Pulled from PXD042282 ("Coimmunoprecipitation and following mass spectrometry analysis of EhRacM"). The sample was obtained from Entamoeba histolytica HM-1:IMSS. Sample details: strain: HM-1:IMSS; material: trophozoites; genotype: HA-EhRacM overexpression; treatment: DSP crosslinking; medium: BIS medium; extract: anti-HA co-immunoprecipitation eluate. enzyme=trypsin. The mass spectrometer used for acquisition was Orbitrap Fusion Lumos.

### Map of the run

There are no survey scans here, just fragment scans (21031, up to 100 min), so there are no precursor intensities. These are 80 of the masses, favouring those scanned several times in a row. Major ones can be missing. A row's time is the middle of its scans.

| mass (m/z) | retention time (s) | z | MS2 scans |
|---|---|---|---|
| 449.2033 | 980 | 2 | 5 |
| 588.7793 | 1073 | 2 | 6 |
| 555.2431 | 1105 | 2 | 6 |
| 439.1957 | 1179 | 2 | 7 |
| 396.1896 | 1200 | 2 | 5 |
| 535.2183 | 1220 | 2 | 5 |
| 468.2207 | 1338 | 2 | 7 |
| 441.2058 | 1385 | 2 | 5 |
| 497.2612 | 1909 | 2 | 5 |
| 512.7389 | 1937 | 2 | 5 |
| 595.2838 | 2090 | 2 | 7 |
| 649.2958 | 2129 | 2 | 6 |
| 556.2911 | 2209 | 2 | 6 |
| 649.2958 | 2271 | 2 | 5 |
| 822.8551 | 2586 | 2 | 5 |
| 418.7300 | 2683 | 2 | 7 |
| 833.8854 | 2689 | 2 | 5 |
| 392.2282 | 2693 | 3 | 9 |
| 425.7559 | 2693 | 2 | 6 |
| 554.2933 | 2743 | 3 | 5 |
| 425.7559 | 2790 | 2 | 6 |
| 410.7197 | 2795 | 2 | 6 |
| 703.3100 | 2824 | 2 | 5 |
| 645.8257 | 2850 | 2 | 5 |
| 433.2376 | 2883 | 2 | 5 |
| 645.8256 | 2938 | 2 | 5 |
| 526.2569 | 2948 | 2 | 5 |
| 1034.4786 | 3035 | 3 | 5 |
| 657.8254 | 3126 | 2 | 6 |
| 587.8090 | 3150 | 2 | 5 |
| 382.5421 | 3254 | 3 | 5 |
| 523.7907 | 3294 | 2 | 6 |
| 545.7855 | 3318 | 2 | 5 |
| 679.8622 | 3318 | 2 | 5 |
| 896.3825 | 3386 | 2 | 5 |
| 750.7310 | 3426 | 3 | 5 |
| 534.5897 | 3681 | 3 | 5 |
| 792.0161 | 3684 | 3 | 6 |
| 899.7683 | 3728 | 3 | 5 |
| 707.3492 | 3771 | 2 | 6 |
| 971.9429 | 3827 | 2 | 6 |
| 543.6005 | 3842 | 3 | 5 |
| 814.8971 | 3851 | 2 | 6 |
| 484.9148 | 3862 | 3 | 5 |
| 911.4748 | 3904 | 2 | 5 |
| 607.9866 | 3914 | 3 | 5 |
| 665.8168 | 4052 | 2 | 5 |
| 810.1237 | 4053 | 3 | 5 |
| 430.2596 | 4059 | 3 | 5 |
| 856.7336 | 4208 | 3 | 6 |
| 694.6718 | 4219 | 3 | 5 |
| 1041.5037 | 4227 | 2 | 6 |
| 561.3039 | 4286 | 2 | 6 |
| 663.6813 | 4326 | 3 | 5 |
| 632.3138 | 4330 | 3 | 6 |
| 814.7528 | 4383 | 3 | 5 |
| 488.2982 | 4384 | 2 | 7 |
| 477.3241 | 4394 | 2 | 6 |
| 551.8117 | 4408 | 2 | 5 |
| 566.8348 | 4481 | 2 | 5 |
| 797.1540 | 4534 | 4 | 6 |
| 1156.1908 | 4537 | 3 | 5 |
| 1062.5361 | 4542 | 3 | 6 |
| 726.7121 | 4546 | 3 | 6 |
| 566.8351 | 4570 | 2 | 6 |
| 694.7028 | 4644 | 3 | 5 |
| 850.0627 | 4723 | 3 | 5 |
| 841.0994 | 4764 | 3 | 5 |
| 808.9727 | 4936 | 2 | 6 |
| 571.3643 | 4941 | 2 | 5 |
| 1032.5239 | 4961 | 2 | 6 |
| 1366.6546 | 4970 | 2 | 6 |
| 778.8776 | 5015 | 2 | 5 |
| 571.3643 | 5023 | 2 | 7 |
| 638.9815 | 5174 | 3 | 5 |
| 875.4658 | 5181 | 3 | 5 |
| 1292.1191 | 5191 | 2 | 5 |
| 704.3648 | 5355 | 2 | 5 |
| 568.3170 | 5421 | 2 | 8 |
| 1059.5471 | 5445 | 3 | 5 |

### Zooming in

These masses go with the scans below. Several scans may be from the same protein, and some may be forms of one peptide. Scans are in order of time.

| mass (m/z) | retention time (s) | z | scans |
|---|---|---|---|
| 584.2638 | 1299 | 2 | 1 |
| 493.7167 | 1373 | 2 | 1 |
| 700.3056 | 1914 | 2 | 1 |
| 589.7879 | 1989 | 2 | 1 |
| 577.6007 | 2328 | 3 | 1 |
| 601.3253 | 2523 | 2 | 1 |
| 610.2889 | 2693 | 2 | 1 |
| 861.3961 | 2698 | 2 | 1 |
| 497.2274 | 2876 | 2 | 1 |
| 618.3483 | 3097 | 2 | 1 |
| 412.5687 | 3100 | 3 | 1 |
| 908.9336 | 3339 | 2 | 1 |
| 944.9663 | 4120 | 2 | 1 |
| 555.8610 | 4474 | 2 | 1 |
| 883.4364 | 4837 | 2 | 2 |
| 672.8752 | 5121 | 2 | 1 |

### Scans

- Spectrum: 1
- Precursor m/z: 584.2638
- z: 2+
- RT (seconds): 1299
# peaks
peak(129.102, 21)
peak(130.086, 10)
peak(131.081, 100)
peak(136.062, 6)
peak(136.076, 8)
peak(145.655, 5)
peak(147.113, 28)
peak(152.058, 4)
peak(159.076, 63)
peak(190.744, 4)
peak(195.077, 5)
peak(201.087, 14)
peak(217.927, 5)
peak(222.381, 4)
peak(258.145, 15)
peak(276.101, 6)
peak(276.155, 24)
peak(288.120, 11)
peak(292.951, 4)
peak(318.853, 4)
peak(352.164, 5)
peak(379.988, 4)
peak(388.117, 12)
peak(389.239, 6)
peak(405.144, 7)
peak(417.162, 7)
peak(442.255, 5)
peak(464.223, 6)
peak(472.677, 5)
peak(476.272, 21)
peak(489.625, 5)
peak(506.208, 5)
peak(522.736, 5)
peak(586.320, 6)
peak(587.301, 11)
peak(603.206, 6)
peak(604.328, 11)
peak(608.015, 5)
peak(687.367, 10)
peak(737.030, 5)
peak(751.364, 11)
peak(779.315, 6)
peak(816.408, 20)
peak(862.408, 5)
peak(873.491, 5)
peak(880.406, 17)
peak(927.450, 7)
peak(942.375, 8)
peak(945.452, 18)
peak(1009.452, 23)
Matches:
  SAEEM(+15.99)QSIEK, 99%
Source protein: Uncharacterized protein (EHI_139050, C4M4J5)
Marked peaks: y1-H2O 129.102; y1-NH3 130.086; a2 131.081; y1 147.113; b2 159.076; internal-AE 201.087; y2-H2O 258.145; internal-M(+15.99)Q 276.101; y2 276.155; b3 288.120; y3 389.239; internal-EM(+15.99)Q 405.144; b4 417.162; y4 476.272; y5-H2O 586.320; y5-NH3 587.301; y5 604.328; y6-CH4SO 687.367; y6 751.364; y7-CH4SO 816.408; y7 880.406; y8-CH4SO 945.452; y8 1009.452

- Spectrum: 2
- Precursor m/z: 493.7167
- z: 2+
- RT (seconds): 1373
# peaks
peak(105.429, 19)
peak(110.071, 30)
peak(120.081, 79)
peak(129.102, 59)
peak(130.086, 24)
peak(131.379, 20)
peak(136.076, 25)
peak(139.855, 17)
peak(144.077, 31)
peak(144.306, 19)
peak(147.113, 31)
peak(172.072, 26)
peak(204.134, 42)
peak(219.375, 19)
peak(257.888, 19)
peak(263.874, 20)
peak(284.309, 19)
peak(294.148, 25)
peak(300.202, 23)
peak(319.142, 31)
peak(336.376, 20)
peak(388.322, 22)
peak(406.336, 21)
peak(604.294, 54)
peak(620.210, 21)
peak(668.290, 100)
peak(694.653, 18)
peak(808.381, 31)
Matches:
  NGFSM(+15.99)TEGK, 99%
Source protein: Uncharacterized protein (EHI_139050, C4M4J5)
Marked peaks: F immonium 120.081; y1-H2O 129.102; y1-NH3 130.086; a2 144.077; y1 147.113; b2 172.072; y2 204.134; b3 319.142; y6-CH4SO 604.294; y6 668.290; y8-CH4SO 808.381

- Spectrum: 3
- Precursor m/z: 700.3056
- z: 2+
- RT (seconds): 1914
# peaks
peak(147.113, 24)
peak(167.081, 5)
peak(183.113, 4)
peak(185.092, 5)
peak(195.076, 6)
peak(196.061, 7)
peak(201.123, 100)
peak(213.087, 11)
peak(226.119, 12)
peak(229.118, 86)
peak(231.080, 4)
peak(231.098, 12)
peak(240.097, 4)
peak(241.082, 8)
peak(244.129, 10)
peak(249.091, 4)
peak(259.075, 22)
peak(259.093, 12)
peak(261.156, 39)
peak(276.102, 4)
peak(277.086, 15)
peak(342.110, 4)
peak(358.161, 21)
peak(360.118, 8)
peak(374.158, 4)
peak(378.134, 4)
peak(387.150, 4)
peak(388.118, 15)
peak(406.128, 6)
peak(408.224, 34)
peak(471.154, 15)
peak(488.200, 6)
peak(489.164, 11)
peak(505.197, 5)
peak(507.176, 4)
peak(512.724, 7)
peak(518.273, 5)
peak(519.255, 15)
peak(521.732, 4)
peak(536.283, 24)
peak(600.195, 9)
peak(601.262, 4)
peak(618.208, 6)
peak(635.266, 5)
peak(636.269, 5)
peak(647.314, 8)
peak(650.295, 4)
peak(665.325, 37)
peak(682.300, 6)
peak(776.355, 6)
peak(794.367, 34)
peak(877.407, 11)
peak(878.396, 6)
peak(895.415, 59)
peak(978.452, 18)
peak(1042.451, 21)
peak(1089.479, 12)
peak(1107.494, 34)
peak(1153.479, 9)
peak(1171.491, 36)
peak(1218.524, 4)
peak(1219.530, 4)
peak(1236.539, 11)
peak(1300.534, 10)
Matches:
  VEEM(+15.99)TEEQFNK, 99%
Source protein: NAC-A/B domain-containing protein (EHI_048560, C4M2W9)
Marked peaks: y1 147.113; a2 201.123; internal-TE-H2O 213.087; b2 229.118; internal-M(+15.99)T-H2O 231.080; internal-TE 231.098; internal-EE-H2O 241.082; y2-NH3 244.129; internal-M(+15.99)T 249.091; internal-EM(+15.99)-H2O 259.075; internal-EE 259.093; y2 261.156; internal-EM(+15.99) 277.086; b3 358.161; internal-EM(+15.99)T 378.134; internal-EEQ 387.150; internal-EEM(+15.99)-H2O 388.118; internal-EEM(+15.99) 406.128; y3 408.224; internal-TEEQ 488.200; b4 505.197; internal-EEM(+15.99)T 507.176; y8-H2O++ 512.724; y4-H2O 518.273; y4-NH3 519.255; y8++ 521.732; y4 536.283; y5-H2O 647.314; y5 665.325; y6-H2O 776.355; y6 794.367; y7-H2O 877.407; y7-NH3 878.396; y7 895.415; y8-CH4SO 978.452; y8 1042.451; y9-CH4SO 1107.494; y9-H2O 1153.479; y9 1171.491; y10-CH4SO 1236.539; y10 1300.534

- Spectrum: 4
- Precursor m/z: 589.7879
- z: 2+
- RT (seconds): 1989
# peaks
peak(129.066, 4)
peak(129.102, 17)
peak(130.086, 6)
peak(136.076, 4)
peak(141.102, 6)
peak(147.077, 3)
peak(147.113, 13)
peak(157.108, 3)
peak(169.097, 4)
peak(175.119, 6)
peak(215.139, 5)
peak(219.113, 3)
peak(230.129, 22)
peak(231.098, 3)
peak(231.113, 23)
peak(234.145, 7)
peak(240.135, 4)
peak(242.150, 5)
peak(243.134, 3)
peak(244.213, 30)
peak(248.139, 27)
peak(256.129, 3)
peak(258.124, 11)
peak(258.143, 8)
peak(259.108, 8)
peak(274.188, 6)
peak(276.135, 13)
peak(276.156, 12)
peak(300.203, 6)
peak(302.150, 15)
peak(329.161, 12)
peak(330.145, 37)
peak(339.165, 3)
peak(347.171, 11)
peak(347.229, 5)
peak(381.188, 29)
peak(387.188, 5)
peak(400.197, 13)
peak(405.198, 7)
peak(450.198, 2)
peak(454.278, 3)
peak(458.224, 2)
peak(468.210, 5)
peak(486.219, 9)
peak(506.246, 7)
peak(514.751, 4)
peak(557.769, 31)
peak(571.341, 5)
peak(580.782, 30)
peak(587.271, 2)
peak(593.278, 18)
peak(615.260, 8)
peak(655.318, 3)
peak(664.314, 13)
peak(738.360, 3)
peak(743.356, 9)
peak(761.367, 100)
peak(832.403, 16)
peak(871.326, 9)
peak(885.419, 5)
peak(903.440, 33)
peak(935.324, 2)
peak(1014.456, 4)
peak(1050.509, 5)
Matches:
  QFAAPASTEEK, 99%
Source protein: NAC-A/B domain-containing protein (EHI_048560, C4M2W9)
Marked peaks: y1-H2O 129.102; y1-NH3 130.086; internal-AP-CO 141.102; y1 147.113; internal-AP 169.097; internal-FA 219.113; internal-TE 231.098; internal-AAP 240.135; a2 248.139; internal-PAS 256.129; b2-H2O 258.124; y2-H2O 258.143; b2-NH3 259.108; b2 276.135; y2 276.156; b3-H2O 329.161; b3-NH3 330.145; b3 347.171; y7++ 381.188; y3-H2O 387.188; b4-H2O 400.197; y3 405.198; internal-PASTE 486.219; y4 506.246; p-H2O++ 580.782; y5 593.278; internal-PASTEE 615.260; b7-H2O 655.318; y6 664.314; y7-H2O 743.356; y7 761.367; y8 832.403; y9 903.440; b10-H2O 1014.456; y10 1050.509

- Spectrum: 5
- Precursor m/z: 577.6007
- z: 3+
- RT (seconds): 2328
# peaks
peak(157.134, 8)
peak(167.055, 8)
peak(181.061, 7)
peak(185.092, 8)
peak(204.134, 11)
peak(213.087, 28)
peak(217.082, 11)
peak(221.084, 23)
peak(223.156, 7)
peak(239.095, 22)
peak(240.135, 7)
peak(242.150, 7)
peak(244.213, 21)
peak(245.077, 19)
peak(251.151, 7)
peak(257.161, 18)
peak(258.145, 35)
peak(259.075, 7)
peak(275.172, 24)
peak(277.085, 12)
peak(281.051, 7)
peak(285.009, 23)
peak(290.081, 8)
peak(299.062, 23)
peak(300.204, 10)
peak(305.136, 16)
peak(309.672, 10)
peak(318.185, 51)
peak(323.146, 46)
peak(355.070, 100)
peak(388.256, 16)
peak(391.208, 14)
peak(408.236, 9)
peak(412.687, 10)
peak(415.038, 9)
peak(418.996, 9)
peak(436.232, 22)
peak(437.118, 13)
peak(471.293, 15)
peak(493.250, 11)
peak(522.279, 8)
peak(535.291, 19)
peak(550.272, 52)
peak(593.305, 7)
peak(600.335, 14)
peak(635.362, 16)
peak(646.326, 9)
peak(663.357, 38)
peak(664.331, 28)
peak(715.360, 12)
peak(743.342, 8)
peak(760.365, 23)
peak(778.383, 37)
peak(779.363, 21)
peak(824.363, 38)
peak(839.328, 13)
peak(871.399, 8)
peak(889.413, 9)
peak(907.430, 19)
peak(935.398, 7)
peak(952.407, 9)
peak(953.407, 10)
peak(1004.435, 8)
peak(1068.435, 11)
Matches:
  GQHIGGIDEC(+57.02)EM(+15.99)IQK, 99%
Source protein: a variant or close relative of NAC-A/B domain-containing protein (EHI_048560, C4M2W9)
Marked peaks: internal-DE-CO 217.082; internal-HI-CO 223.156; internal-IQ 242.150; internal-DE 245.077; internal-HI 251.151; y2-H2O 257.161; y2-NH3 258.145; internal-EM(+15.99)-H2O 259.075; y2 275.172; internal-EM(+15.99) 277.085; internal-EC(+57.02) 290.081; b3-H2O 305.136; b3 323.146; y3 388.256; a4 408.236; y6++ 412.687; b4 436.232; internal-C(+57.02)EM(+15.99) 437.118; y4-CH4SO 471.293; b5 493.250; a6 522.279; y4 535.291; b6 550.272; y5-CH4SO 600.335; a7 635.362; b7-NH3 646.326; b7 663.357; y5 664.331; y6-CH4SO 760.365; b8 778.383; y6 824.363; b9-H2O 889.413; b9 907.430; y7-H2O 935.398; y7 953.407; y8-CH4SO 1004.435; y8 1068.435

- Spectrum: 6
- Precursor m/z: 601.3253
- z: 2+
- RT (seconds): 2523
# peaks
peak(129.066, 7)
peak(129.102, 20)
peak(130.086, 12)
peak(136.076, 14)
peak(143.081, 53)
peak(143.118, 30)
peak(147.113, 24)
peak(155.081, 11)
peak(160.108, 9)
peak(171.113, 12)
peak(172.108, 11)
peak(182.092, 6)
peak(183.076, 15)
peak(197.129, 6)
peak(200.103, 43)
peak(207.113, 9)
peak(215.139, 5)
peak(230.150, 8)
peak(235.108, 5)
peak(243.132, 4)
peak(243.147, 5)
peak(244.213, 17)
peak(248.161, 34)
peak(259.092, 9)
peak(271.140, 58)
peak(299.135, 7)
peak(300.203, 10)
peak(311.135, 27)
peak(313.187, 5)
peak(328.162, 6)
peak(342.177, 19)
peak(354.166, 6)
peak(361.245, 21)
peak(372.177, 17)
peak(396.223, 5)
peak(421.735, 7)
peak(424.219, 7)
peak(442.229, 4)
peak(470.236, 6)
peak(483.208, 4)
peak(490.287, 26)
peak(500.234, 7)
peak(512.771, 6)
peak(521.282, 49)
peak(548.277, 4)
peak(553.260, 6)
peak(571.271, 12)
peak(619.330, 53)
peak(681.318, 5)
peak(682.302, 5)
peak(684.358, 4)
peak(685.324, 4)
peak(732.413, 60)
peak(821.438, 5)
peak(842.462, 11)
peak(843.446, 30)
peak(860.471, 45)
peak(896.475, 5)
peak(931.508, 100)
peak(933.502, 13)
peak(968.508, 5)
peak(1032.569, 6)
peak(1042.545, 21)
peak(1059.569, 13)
Matches:
  AAQAQIEEITK, 99%
Source protein: NAC-A/B domain-containing protein (EHI_048560, C4M2W9)
Marked peaks: y1-H2O 129.102; y1-NH3 130.086; b2 143.081; y1 147.113; internal-AQ-CO 172.108; internal-IT-H2O 197.129; internal-AQ 200.103; internal-IT 215.139; y2-H2O 230.150; internal-IE 243.132; a3 243.147; y2 248.161; internal-EE 259.092; b3 271.140; internal-AQI 313.187; internal-QAQ 328.162; b4 342.177; internal-IEE-H2O 354.166; y3 361.245; internal-IEE 372.177; y7-H2O++ 421.735; internal-AQIE 442.229; b5 470.236; y4 490.287; internal-QIEE 500.234; y9-H2O++ 521.282; y5 619.330; y6 732.413; y7-H2O 842.462; y7-NH3 843.446; y7 860.471; y8 931.508; y9-NH3 1042.545; y9 1059.569

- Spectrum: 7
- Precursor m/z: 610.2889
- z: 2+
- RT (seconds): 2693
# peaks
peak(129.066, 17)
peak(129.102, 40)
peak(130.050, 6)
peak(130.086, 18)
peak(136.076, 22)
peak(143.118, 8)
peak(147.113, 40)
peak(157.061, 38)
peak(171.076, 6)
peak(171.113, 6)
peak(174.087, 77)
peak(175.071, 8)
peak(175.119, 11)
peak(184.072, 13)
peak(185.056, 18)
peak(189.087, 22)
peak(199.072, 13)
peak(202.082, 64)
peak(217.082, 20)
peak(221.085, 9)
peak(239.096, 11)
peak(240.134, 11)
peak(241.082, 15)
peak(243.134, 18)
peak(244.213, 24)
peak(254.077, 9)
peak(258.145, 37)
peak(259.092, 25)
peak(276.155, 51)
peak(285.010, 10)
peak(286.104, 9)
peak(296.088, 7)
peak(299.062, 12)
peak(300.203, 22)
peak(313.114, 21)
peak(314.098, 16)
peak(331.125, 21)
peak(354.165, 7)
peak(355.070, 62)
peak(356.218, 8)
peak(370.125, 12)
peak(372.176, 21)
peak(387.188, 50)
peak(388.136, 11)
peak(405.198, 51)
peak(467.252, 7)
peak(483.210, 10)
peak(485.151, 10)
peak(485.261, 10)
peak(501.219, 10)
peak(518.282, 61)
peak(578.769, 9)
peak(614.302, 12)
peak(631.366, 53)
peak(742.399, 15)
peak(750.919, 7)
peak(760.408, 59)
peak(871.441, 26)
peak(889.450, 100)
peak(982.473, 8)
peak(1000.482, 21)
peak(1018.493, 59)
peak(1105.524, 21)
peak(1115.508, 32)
Matches:
  NSEEELLEEK, 99%
Source protein: Malate dehydrogenase (EHI_030810, A0A8U0WPY4)
Marked peaks: y1-H2O 129.102; y1-NH3 130.086; y1 147.113; a2 174.087; b2-H2O 184.072; b2-NH3 185.056; internal-SE-CO 189.087; internal-SE-H2O 199.072; b2 202.082; internal-SE 217.082; internal-EE-H2O 241.082; internal-EL 243.134; y2-H2O 258.145; internal-EE 259.092; y2 276.155; b3-H2O 313.114; b3-NH3 314.098; b3 331.125; internal-EEL-H2O 354.165; internal-ELL 356.218; internal-EEE-H2O 370.125; internal-EEL 372.176; y3-H2O 387.188; internal-EEE 388.136; y3 405.198; internal-EELL 485.261; internal-EEEL 501.219; y4 518.282; y5 631.366; y6-H2O 742.399; y6 760.408; y7-H2O 871.441; y7 889.450; y8-H2O 1000.482; y8 1018.493; y9 1105.524

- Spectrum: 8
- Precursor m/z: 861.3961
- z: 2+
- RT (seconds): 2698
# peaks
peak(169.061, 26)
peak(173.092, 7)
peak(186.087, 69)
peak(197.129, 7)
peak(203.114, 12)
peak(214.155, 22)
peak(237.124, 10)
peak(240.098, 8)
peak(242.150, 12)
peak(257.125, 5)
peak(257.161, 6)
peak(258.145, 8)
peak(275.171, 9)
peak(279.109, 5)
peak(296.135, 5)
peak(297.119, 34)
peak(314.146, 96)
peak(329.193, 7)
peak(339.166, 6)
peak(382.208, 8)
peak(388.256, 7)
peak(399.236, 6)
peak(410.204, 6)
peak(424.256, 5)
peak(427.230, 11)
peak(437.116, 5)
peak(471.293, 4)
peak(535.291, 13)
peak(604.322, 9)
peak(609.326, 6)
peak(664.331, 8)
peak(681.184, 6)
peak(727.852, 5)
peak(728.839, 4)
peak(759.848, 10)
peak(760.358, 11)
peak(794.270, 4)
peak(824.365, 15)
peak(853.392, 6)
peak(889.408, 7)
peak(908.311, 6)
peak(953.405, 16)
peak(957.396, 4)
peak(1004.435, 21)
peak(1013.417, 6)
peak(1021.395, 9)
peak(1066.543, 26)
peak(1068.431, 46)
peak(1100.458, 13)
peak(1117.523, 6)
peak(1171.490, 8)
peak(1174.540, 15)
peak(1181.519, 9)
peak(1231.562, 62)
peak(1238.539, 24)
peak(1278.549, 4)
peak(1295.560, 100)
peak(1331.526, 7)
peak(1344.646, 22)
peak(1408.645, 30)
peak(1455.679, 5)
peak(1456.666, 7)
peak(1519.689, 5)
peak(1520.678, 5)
Matches:
  GQQIGGIDEC(+57.02)EM(+15.99)IQK, 99%
Source protein: NAC-A/B domain-containing protein (EHI_048560, C4M2W9)
Marked peaks: b2-NH3 169.061; b2 186.087; internal-QI-CO 214.155; internal-QI 242.150; internal-QQ 257.125; y2-H2O 257.161; y2-NH3 258.145; y2 275.171; b3-H2O 296.135; b3-NH3 297.119; b3 314.146; y3 388.256; a4 399.236; b4-NH3 410.204; b4 427.230; internal-C(+57.02)EM(+15.99) 437.116; y4-CH4SO 471.293; y4 535.291; y5 664.331; y13-H2O++ 759.848; y6 824.365; y7-CH4SO 889.408; y7 953.405; y8-CH4SO 1004.435; y8 1068.431; y9-CH4SO 1117.523; y10-CH4SO 1174.540; y9 1181.519; y11-CH4SO 1231.562; y10 1238.539; y11 1295.560; y12-CH4SO 1344.646; y12 1408.645; y13-NH3 1519.689

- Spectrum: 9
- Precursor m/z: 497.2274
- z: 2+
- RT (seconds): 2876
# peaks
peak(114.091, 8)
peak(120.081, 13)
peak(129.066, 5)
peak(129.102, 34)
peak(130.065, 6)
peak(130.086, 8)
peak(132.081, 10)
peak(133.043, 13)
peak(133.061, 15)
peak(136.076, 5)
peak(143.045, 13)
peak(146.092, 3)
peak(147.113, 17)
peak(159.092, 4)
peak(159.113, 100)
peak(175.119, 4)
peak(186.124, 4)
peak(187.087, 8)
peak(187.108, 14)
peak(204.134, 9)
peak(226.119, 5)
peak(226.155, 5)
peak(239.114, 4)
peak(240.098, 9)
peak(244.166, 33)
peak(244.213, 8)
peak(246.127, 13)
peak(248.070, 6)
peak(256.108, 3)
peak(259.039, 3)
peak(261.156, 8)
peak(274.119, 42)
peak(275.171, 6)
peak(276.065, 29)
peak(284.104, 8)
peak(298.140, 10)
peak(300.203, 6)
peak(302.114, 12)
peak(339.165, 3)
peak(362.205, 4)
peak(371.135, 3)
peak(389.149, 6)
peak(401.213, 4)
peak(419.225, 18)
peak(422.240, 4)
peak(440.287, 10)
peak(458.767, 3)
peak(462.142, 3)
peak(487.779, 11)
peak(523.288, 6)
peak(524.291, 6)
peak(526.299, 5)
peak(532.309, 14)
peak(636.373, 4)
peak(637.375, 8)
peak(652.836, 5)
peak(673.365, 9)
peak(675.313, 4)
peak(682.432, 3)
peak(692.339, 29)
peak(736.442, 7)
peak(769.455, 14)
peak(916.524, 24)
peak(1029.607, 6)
Matches:
  DWC(+57.02)LGTNK, 99%
Source protein: Malate dehydrogenase (EHI_030810, A0A8U0WPY4)
Marked peaks: y1-H2O 129.102; y1-NH3 130.086; C(cam) immonium 133.043; y1 147.113; W immonium 159.092; y2 261.156; a2 274.119; b2-H2O 284.104; b2 302.114; y3 362.205; y4-H2O 401.213; y4 419.225; b3 462.142; y5 532.309; y6-NH3 675.313; y6 692.339
Likely also present: SVDC(+57.02)IFSNKPVPK (3+), giving b2 187.108; y2 244.166; y4 440.287; y7 769.455; y8 916.524; y9 1029.607

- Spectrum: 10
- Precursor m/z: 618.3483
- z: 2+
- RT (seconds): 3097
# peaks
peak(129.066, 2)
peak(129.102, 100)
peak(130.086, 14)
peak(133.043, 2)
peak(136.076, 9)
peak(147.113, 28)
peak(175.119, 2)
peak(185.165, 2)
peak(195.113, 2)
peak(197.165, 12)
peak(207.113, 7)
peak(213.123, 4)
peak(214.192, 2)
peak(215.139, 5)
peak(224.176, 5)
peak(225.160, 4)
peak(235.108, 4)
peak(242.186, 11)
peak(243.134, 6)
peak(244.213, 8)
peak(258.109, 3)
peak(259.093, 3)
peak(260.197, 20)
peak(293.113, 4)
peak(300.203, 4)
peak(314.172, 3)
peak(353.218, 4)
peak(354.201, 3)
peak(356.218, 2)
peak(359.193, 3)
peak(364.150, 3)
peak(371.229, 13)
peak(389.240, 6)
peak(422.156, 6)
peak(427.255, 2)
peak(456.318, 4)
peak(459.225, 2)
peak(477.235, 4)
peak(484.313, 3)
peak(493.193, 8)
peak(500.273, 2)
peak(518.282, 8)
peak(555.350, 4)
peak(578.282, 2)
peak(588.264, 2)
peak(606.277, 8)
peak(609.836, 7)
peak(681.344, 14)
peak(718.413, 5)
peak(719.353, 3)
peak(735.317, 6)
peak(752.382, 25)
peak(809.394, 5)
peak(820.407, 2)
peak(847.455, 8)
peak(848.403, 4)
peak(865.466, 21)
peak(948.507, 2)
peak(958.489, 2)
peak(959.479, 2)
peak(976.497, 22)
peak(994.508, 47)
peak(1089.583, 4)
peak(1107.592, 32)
Matches:
  KLEIAYEEIK, 99%
Source protein: Malate dehydrogenase (EHI_030810, A0A8U0WPY4)
Marked peaks: y1-H2O 129.102; y1-NH3 130.086; Y immonium 136.076; y1 147.113; internal-AY-CO 207.113; a2 214.192; internal-LE-CO 215.139; b2-H2O 224.176; b2-NH3 225.160; internal-AY 235.108; b2 242.186; internal-LE 243.134; internal-EE 259.093; y2 260.197; internal-YE 293.113; internal-EIA 314.172; b3-H2O 353.218; b3-NH3 354.201; internal-LEI 356.218; internal-AYE 364.150; b3 371.229; y3 389.240; internal-YEE 422.156; internal-LEIA 427.255; a4 456.318; internal-EIAY 477.235; b4 484.313; internal-AYEE 493.193; y4-H2O 500.273; y4 518.282; b5 555.350; p-NH3++ 609.836; y5 681.344; b6 718.413; y6 752.382; b7 847.455; y7 865.466; a8 948.507; b8-H2O 958.489; b8-NH3 959.479; b8 976.497; y8 994.508; b9 1089.583; y9 1107.592

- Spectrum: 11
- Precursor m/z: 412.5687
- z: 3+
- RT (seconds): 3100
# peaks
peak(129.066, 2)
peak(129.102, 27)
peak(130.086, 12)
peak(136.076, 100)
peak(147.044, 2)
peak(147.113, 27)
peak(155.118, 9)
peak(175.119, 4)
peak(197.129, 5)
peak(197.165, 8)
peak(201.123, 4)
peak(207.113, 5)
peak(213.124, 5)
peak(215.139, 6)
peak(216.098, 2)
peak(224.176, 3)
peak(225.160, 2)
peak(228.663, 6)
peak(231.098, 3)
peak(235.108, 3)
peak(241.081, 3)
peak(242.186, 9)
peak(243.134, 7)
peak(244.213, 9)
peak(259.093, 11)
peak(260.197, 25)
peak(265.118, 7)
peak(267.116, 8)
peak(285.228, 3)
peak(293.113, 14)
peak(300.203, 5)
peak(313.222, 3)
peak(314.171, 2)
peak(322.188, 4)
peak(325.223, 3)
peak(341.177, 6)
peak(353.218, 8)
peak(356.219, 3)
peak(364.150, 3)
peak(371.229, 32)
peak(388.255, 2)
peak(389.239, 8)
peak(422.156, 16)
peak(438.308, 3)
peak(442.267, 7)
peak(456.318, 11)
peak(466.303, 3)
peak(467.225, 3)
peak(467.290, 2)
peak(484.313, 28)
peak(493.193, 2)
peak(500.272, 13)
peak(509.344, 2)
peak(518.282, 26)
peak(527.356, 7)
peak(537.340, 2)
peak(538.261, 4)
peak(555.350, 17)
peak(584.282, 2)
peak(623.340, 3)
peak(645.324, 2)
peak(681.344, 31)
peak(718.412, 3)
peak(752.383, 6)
Same neutral mass as scan 10, at another charge and at about the same time. Shared peaks include that scan's b5, b6, y1, y2, y3, y4, y5 and y6.
Matches:
  KLEIAYEEIK, 99%
Source protein: Malate dehydrogenase (EHI_030810, A0A8U0WPY4)
Marked peaks: y1-H2O 129.102; y1-NH3 130.086; Y immonium 136.076; y1 147.113; internal-AY-CO 207.113; internal-LE-CO 215.139; b2-H2O 224.176; b2-NH3 225.160; internal-EE-CO 231.098; internal-AY 235.108; internal-EE-H2O 241.081; b2 242.186; internal-LE 243.134; internal-EE 259.093; y2 260.197; internal-YE-CO 265.118; internal-YE 293.113; internal-EIA 314.171; y5++ 341.177; b3-H2O 353.218; internal-LEI 356.219; internal-AYE 364.150; b3 371.229; y3 389.239; internal-YEE 422.156; a4 456.318; b4-H2O 466.303; b4-NH3 467.290; b4 484.313; internal-AYEE 493.193; y4-H2O 500.272; y4 518.282; a5 527.356; b5-H2O 537.340; b5 555.350; y5 681.344; b6 718.412; y6 752.383

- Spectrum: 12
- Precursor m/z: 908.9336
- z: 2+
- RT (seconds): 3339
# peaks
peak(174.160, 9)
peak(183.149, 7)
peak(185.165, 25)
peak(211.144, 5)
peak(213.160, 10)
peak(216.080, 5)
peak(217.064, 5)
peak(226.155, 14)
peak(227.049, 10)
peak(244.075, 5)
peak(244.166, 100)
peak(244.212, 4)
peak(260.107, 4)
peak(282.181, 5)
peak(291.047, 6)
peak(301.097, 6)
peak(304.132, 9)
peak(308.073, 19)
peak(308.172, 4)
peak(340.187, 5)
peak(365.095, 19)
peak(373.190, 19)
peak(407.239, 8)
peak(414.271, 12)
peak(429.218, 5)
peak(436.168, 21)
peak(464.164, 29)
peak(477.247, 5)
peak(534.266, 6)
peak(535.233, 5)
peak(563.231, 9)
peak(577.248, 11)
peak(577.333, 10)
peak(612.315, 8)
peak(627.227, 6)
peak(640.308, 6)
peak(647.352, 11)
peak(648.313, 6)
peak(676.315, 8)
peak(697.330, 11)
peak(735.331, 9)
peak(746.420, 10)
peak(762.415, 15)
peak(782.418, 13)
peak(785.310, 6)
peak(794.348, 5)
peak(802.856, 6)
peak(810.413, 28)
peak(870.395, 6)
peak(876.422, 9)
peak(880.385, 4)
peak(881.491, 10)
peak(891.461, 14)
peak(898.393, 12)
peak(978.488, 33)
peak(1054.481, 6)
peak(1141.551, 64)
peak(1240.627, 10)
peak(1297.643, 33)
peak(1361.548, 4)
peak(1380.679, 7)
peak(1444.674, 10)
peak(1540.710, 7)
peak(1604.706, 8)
Matches:
  IVC(+57.02)M(+15.99)GVYSEGQYGIPK, 99%
Source protein: Malate dehydrogenase (EHI_030810, A0A8U0WPY4)
Marked peaks: internal-IP-CO 183.149; a2 185.165; internal-IP 211.144; b2 213.160; y2-H2O 226.155; y2 244.166; internal-VC(+57.02) 260.107; internal-M(+15.99)GV 304.132; internal-C(+57.02)M(+15.99) 308.073; internal-C(+57.02)M(+15.99)G 365.095; b3 373.190; y4 414.271; internal-VC(+57.02)M(+15.99)G 464.164; b5 577.248; y5 577.333; b6-CH4SO 612.315; b6 676.315; y7 762.415; y14-NH3++ 794.348; y14++ 802.856; y8 891.461; y9 978.488; y10 1141.551; y11 1240.627; y12 1297.643; y13-CH4SO 1380.679; y13 1444.674; y14-CH4SO 1540.710; y14 1604.706

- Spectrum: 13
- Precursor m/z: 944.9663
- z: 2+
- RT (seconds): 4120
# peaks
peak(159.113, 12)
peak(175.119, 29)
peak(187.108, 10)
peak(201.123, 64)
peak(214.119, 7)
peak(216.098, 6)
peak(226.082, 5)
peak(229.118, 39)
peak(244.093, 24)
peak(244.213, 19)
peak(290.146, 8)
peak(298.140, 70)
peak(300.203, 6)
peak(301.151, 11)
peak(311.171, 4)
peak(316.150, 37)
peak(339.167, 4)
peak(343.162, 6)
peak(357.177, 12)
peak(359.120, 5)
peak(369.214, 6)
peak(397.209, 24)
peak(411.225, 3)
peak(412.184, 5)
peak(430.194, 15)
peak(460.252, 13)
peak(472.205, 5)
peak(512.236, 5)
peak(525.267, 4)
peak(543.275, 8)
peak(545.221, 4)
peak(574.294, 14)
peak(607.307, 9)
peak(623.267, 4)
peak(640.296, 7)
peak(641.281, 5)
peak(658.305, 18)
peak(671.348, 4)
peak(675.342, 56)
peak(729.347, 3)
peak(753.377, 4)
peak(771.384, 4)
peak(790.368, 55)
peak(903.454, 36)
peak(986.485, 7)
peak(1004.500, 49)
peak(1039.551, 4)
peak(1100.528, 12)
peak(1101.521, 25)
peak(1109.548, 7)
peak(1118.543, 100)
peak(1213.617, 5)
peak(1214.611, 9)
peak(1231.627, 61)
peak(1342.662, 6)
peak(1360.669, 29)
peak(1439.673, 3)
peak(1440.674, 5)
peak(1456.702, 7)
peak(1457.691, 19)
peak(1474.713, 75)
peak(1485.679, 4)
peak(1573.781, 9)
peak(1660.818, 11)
Matches:
  DISVNELNTLDTNGLDR, 99%
Source protein: Uncharacterized protein (EHI_139050, C4M4J5)
Marked peaks: internal-SV-CO 159.113; y1 175.119; internal-SV 187.108; a2 201.123; internal-VN 214.119; internal-NT 216.098; internal-NE-H2O 226.082; b2 229.118; internal-NE 244.093; y2 290.146; b3-H2O 298.140; internal-SVN 301.151; b3 316.150; internal-NEL-H2O 339.167; internal-VNE 343.162; internal-NEL 357.177; b4-H2O 397.209; internal-SVNE 430.194; y4 460.252; b5-NH3 512.236; y5 574.294; y11-H2O++ 607.307; b6-H2O 640.296; b6-NH3 641.281; b6 658.305; y6 675.342; y13-NH3++ 729.347; b7-H2O 753.377; b7 771.384; y7 790.368; y8 903.454; b9 986.485; y9 1004.500; y10-H2O 1100.528; y10-NH3 1101.521; y10 1118.543; y11-H2O 1213.617; y11 1231.627; y12-H2O 1342.662; y12 1360.669; y13-H2O 1456.702; y13-NH3 1457.691; y13 1474.713; y14 1573.781; y15 1660.818

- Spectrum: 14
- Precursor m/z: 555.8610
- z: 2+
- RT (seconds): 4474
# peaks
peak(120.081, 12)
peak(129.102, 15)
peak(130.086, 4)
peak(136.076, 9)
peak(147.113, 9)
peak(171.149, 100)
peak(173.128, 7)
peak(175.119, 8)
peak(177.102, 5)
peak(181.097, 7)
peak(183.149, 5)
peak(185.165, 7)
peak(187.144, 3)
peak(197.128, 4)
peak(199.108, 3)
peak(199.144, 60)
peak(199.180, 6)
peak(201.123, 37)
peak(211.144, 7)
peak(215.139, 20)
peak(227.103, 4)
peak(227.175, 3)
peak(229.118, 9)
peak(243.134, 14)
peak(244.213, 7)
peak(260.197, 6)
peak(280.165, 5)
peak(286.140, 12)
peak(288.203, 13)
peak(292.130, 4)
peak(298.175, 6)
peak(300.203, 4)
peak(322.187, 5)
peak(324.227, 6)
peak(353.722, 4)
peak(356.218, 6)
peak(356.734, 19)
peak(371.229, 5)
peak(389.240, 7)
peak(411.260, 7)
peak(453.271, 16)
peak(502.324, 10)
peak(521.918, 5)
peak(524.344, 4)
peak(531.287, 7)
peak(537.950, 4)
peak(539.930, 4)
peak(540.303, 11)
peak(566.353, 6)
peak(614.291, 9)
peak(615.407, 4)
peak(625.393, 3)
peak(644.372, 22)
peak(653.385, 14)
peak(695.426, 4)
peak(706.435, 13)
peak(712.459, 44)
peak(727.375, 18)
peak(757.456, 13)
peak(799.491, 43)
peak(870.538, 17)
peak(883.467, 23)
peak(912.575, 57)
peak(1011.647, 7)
Matches:
  VVISPLLELK, 99%
Source protein: BAR/SH3 domain containing protein (EHI_105240, C4M128)
Marked peaks: y1-H2O 129.102; y1-NH3 130.086; y1 147.113; a2 171.149; internal-IS-CO 173.128; internal-PL-CO 183.149; b2 199.144; internal-LL-CO 199.180; internal-IS 201.123; internal-PL 211.144; internal-LL 227.175; y2 260.197; internal-ISP-H2O 280.165; internal-ISP 298.175; internal-PLL 324.227; y6++ 356.734; y3-H2O 371.229; y3 389.240; internal-ISPL 411.260; internal-PLLE 453.271; y4 502.324; internal-PLLEL 566.353; y5 615.407; y6 712.459; y7 799.491; y8 912.575; y9 1011.647
Likely also present: EILILQDLR (2+), giving y1 175.119; b2 243.134; y2 288.203; b3 356.218; y4 531.287; y5 644.372; y6 757.456; y7 870.538

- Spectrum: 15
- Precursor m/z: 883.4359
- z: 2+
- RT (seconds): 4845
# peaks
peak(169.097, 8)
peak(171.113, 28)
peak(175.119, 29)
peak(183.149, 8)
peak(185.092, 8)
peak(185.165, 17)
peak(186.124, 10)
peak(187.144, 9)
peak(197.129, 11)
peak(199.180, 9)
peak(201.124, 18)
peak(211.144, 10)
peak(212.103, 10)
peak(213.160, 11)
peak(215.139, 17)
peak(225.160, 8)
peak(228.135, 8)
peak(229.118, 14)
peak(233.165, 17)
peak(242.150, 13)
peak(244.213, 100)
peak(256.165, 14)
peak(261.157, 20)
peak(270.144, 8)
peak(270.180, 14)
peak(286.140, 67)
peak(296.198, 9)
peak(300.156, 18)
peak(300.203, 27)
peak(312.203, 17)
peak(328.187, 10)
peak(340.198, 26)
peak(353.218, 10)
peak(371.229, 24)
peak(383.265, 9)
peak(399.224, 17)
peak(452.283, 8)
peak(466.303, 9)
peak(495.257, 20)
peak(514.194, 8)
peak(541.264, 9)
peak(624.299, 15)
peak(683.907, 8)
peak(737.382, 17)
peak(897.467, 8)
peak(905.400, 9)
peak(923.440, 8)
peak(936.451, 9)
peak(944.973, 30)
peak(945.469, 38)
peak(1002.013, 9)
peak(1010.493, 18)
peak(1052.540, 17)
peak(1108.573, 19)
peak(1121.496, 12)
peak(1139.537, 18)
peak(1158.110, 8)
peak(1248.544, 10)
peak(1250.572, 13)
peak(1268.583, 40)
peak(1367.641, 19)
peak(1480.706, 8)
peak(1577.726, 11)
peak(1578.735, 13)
Matches:
  VADLVEESWLESFNK, 99%
Source protein: Malate dehydrogenase (EHI_030810, A0A8U0WPY4)
Marked peaks: b2 171.113; y2 261.157; b3 286.140; internal-ADL 300.156; internal-DLV 328.187; a4 371.229; b4 399.224; y4 495.257; y5 624.299; y6 737.382; y8 1010.493; y9 1139.537; y10-H2O 1250.572; y10 1268.583; y11 1367.641; y13-NH3 1578.735

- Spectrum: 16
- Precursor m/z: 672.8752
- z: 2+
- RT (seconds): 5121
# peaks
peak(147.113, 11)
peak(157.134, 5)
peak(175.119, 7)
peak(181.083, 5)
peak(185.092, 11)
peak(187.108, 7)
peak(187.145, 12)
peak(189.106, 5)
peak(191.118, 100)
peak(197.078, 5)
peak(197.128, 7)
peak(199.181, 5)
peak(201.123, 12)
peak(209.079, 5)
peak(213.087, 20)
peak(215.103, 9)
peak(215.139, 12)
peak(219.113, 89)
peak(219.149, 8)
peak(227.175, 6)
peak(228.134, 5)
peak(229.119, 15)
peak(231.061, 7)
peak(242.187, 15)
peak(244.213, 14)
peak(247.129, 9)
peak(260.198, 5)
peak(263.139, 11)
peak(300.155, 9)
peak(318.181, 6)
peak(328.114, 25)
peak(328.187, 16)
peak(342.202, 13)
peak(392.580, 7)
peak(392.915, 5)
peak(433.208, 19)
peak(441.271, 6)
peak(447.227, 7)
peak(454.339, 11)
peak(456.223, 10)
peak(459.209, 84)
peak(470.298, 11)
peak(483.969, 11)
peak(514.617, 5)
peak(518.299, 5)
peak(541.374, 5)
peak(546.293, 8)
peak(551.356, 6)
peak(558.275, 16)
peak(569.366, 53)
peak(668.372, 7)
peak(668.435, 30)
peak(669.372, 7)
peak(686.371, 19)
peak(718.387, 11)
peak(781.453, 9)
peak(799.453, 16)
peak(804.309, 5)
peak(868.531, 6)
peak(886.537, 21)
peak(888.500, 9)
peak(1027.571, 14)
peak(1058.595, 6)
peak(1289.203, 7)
Matches:
  AFVDLLKVPDDL, 99%
Source protein: DNA-directed RNA polymerase III subunit RPC6 (EHI_147230, C4MBG5)
Marked peaks: internal-PD-CO 185.092; internal-VD-CO 187.108; a2 191.118; internal-VP 197.128; internal-LL-CO 199.181; internal-PD 213.087; internal-VD 215.103; b2 219.113; internal-LL 227.175; y2-H2O 229.119; internal-DD 231.061; internal-LK 242.187; y2 247.129; b3 318.181; internal-PDD 328.114; internal-VDL 328.187; internal-DLL 342.202; b4 433.208; internal-VDLL 441.271; internal-LLKV 454.339; y4 459.209; internal-DLLK 470.298; a5 518.299; b5 546.293; y5 558.275; y6 686.371; y7-H2O 781.453; y7 799.453; b8-H2O 868.531; b8 886.537; y9 1027.571

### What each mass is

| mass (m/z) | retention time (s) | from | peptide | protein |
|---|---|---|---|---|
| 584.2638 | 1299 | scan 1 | SAEEM(+15.99)QSIEK | Uncharacterized protein (C4M4J5) |
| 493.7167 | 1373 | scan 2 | NGFSM(+15.99)TEGK | Uncharacterized protein (C4M4J5) |
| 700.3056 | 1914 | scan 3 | VEEM(+15.99)TEEQFNK | NAC-A/B domain-containing protein (C4M2W9) |
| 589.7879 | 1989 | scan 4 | QFAAPASTEEK | NAC-A/B domain-containing protein (C4M2W9) |
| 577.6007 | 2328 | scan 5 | GQHIGGIDEC(+57.02)EM(+15.99)IQK | a variant or close relative of NAC-A/B domain-containing protein (C4M2W9) |
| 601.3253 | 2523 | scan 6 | AAQAQIEEITK | NAC-A/B domain-containing protein (C4M2W9) |
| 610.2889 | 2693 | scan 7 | NSEEELLEEK | Malate dehydrogenase (A0A8U0WPY4) |
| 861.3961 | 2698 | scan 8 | GQQIGGIDEC(+57.02)EM(+15.99)IQK | NAC-A/B domain-containing protein (C4M2W9) |
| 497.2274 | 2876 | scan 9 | DWC(+57.02)LGTNK | Malate dehydrogenase (A0A8U0WPY4) |
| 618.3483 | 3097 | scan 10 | KLEIAYEEIK | Malate dehydrogenase (A0A8U0WPY4) |
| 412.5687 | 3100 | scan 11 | KLEIAYEEIK | Malate dehydrogenase (A0A8U0WPY4) |
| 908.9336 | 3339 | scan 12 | IVC(+57.02)M(+15.99)GVYSEGQYGIPK | Malate dehydrogenase (A0A8U0WPY4) |
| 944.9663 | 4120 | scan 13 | DISVNELNTLDTNGLDR | Uncharacterized protein (C4M4J5) |
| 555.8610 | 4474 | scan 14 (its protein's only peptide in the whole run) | VVISPLLELK | BAR/SH3 domain containing protein (C4M128) (rests on one peptide) |
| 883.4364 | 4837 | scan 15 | VADLVEESWLESFNK | Malate dehydrogenase (A0A8U0WPY4) |
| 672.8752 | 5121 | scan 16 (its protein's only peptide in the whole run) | AFVDLLKVPDDL | DNA-directed RNA polymerase III subunit RPC6 (C4MBG5) (rests on one peptide) |

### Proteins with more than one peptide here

- Scans 1, 2 and 13: 3 peptides of Uncharacterized protein (EHI_139050, C4M4J5). These scans cover residues 44-62 and 96-112 of its 153 residues.
- Scans 3, 4, 5, 6 and 8: 5 peptides of NAC-A/B domain-containing protein (EHI_048560, C4M2W9) or of its close relatives.
- Scans 7, 9, 10, 11, 12 and 15: 5 peptides of Malate dehydrogenase (EHI_030810, A0A8U0WPY4). These scans cover residues 226-240, 271-278, 281-296 and 329-348 of its 355 residues.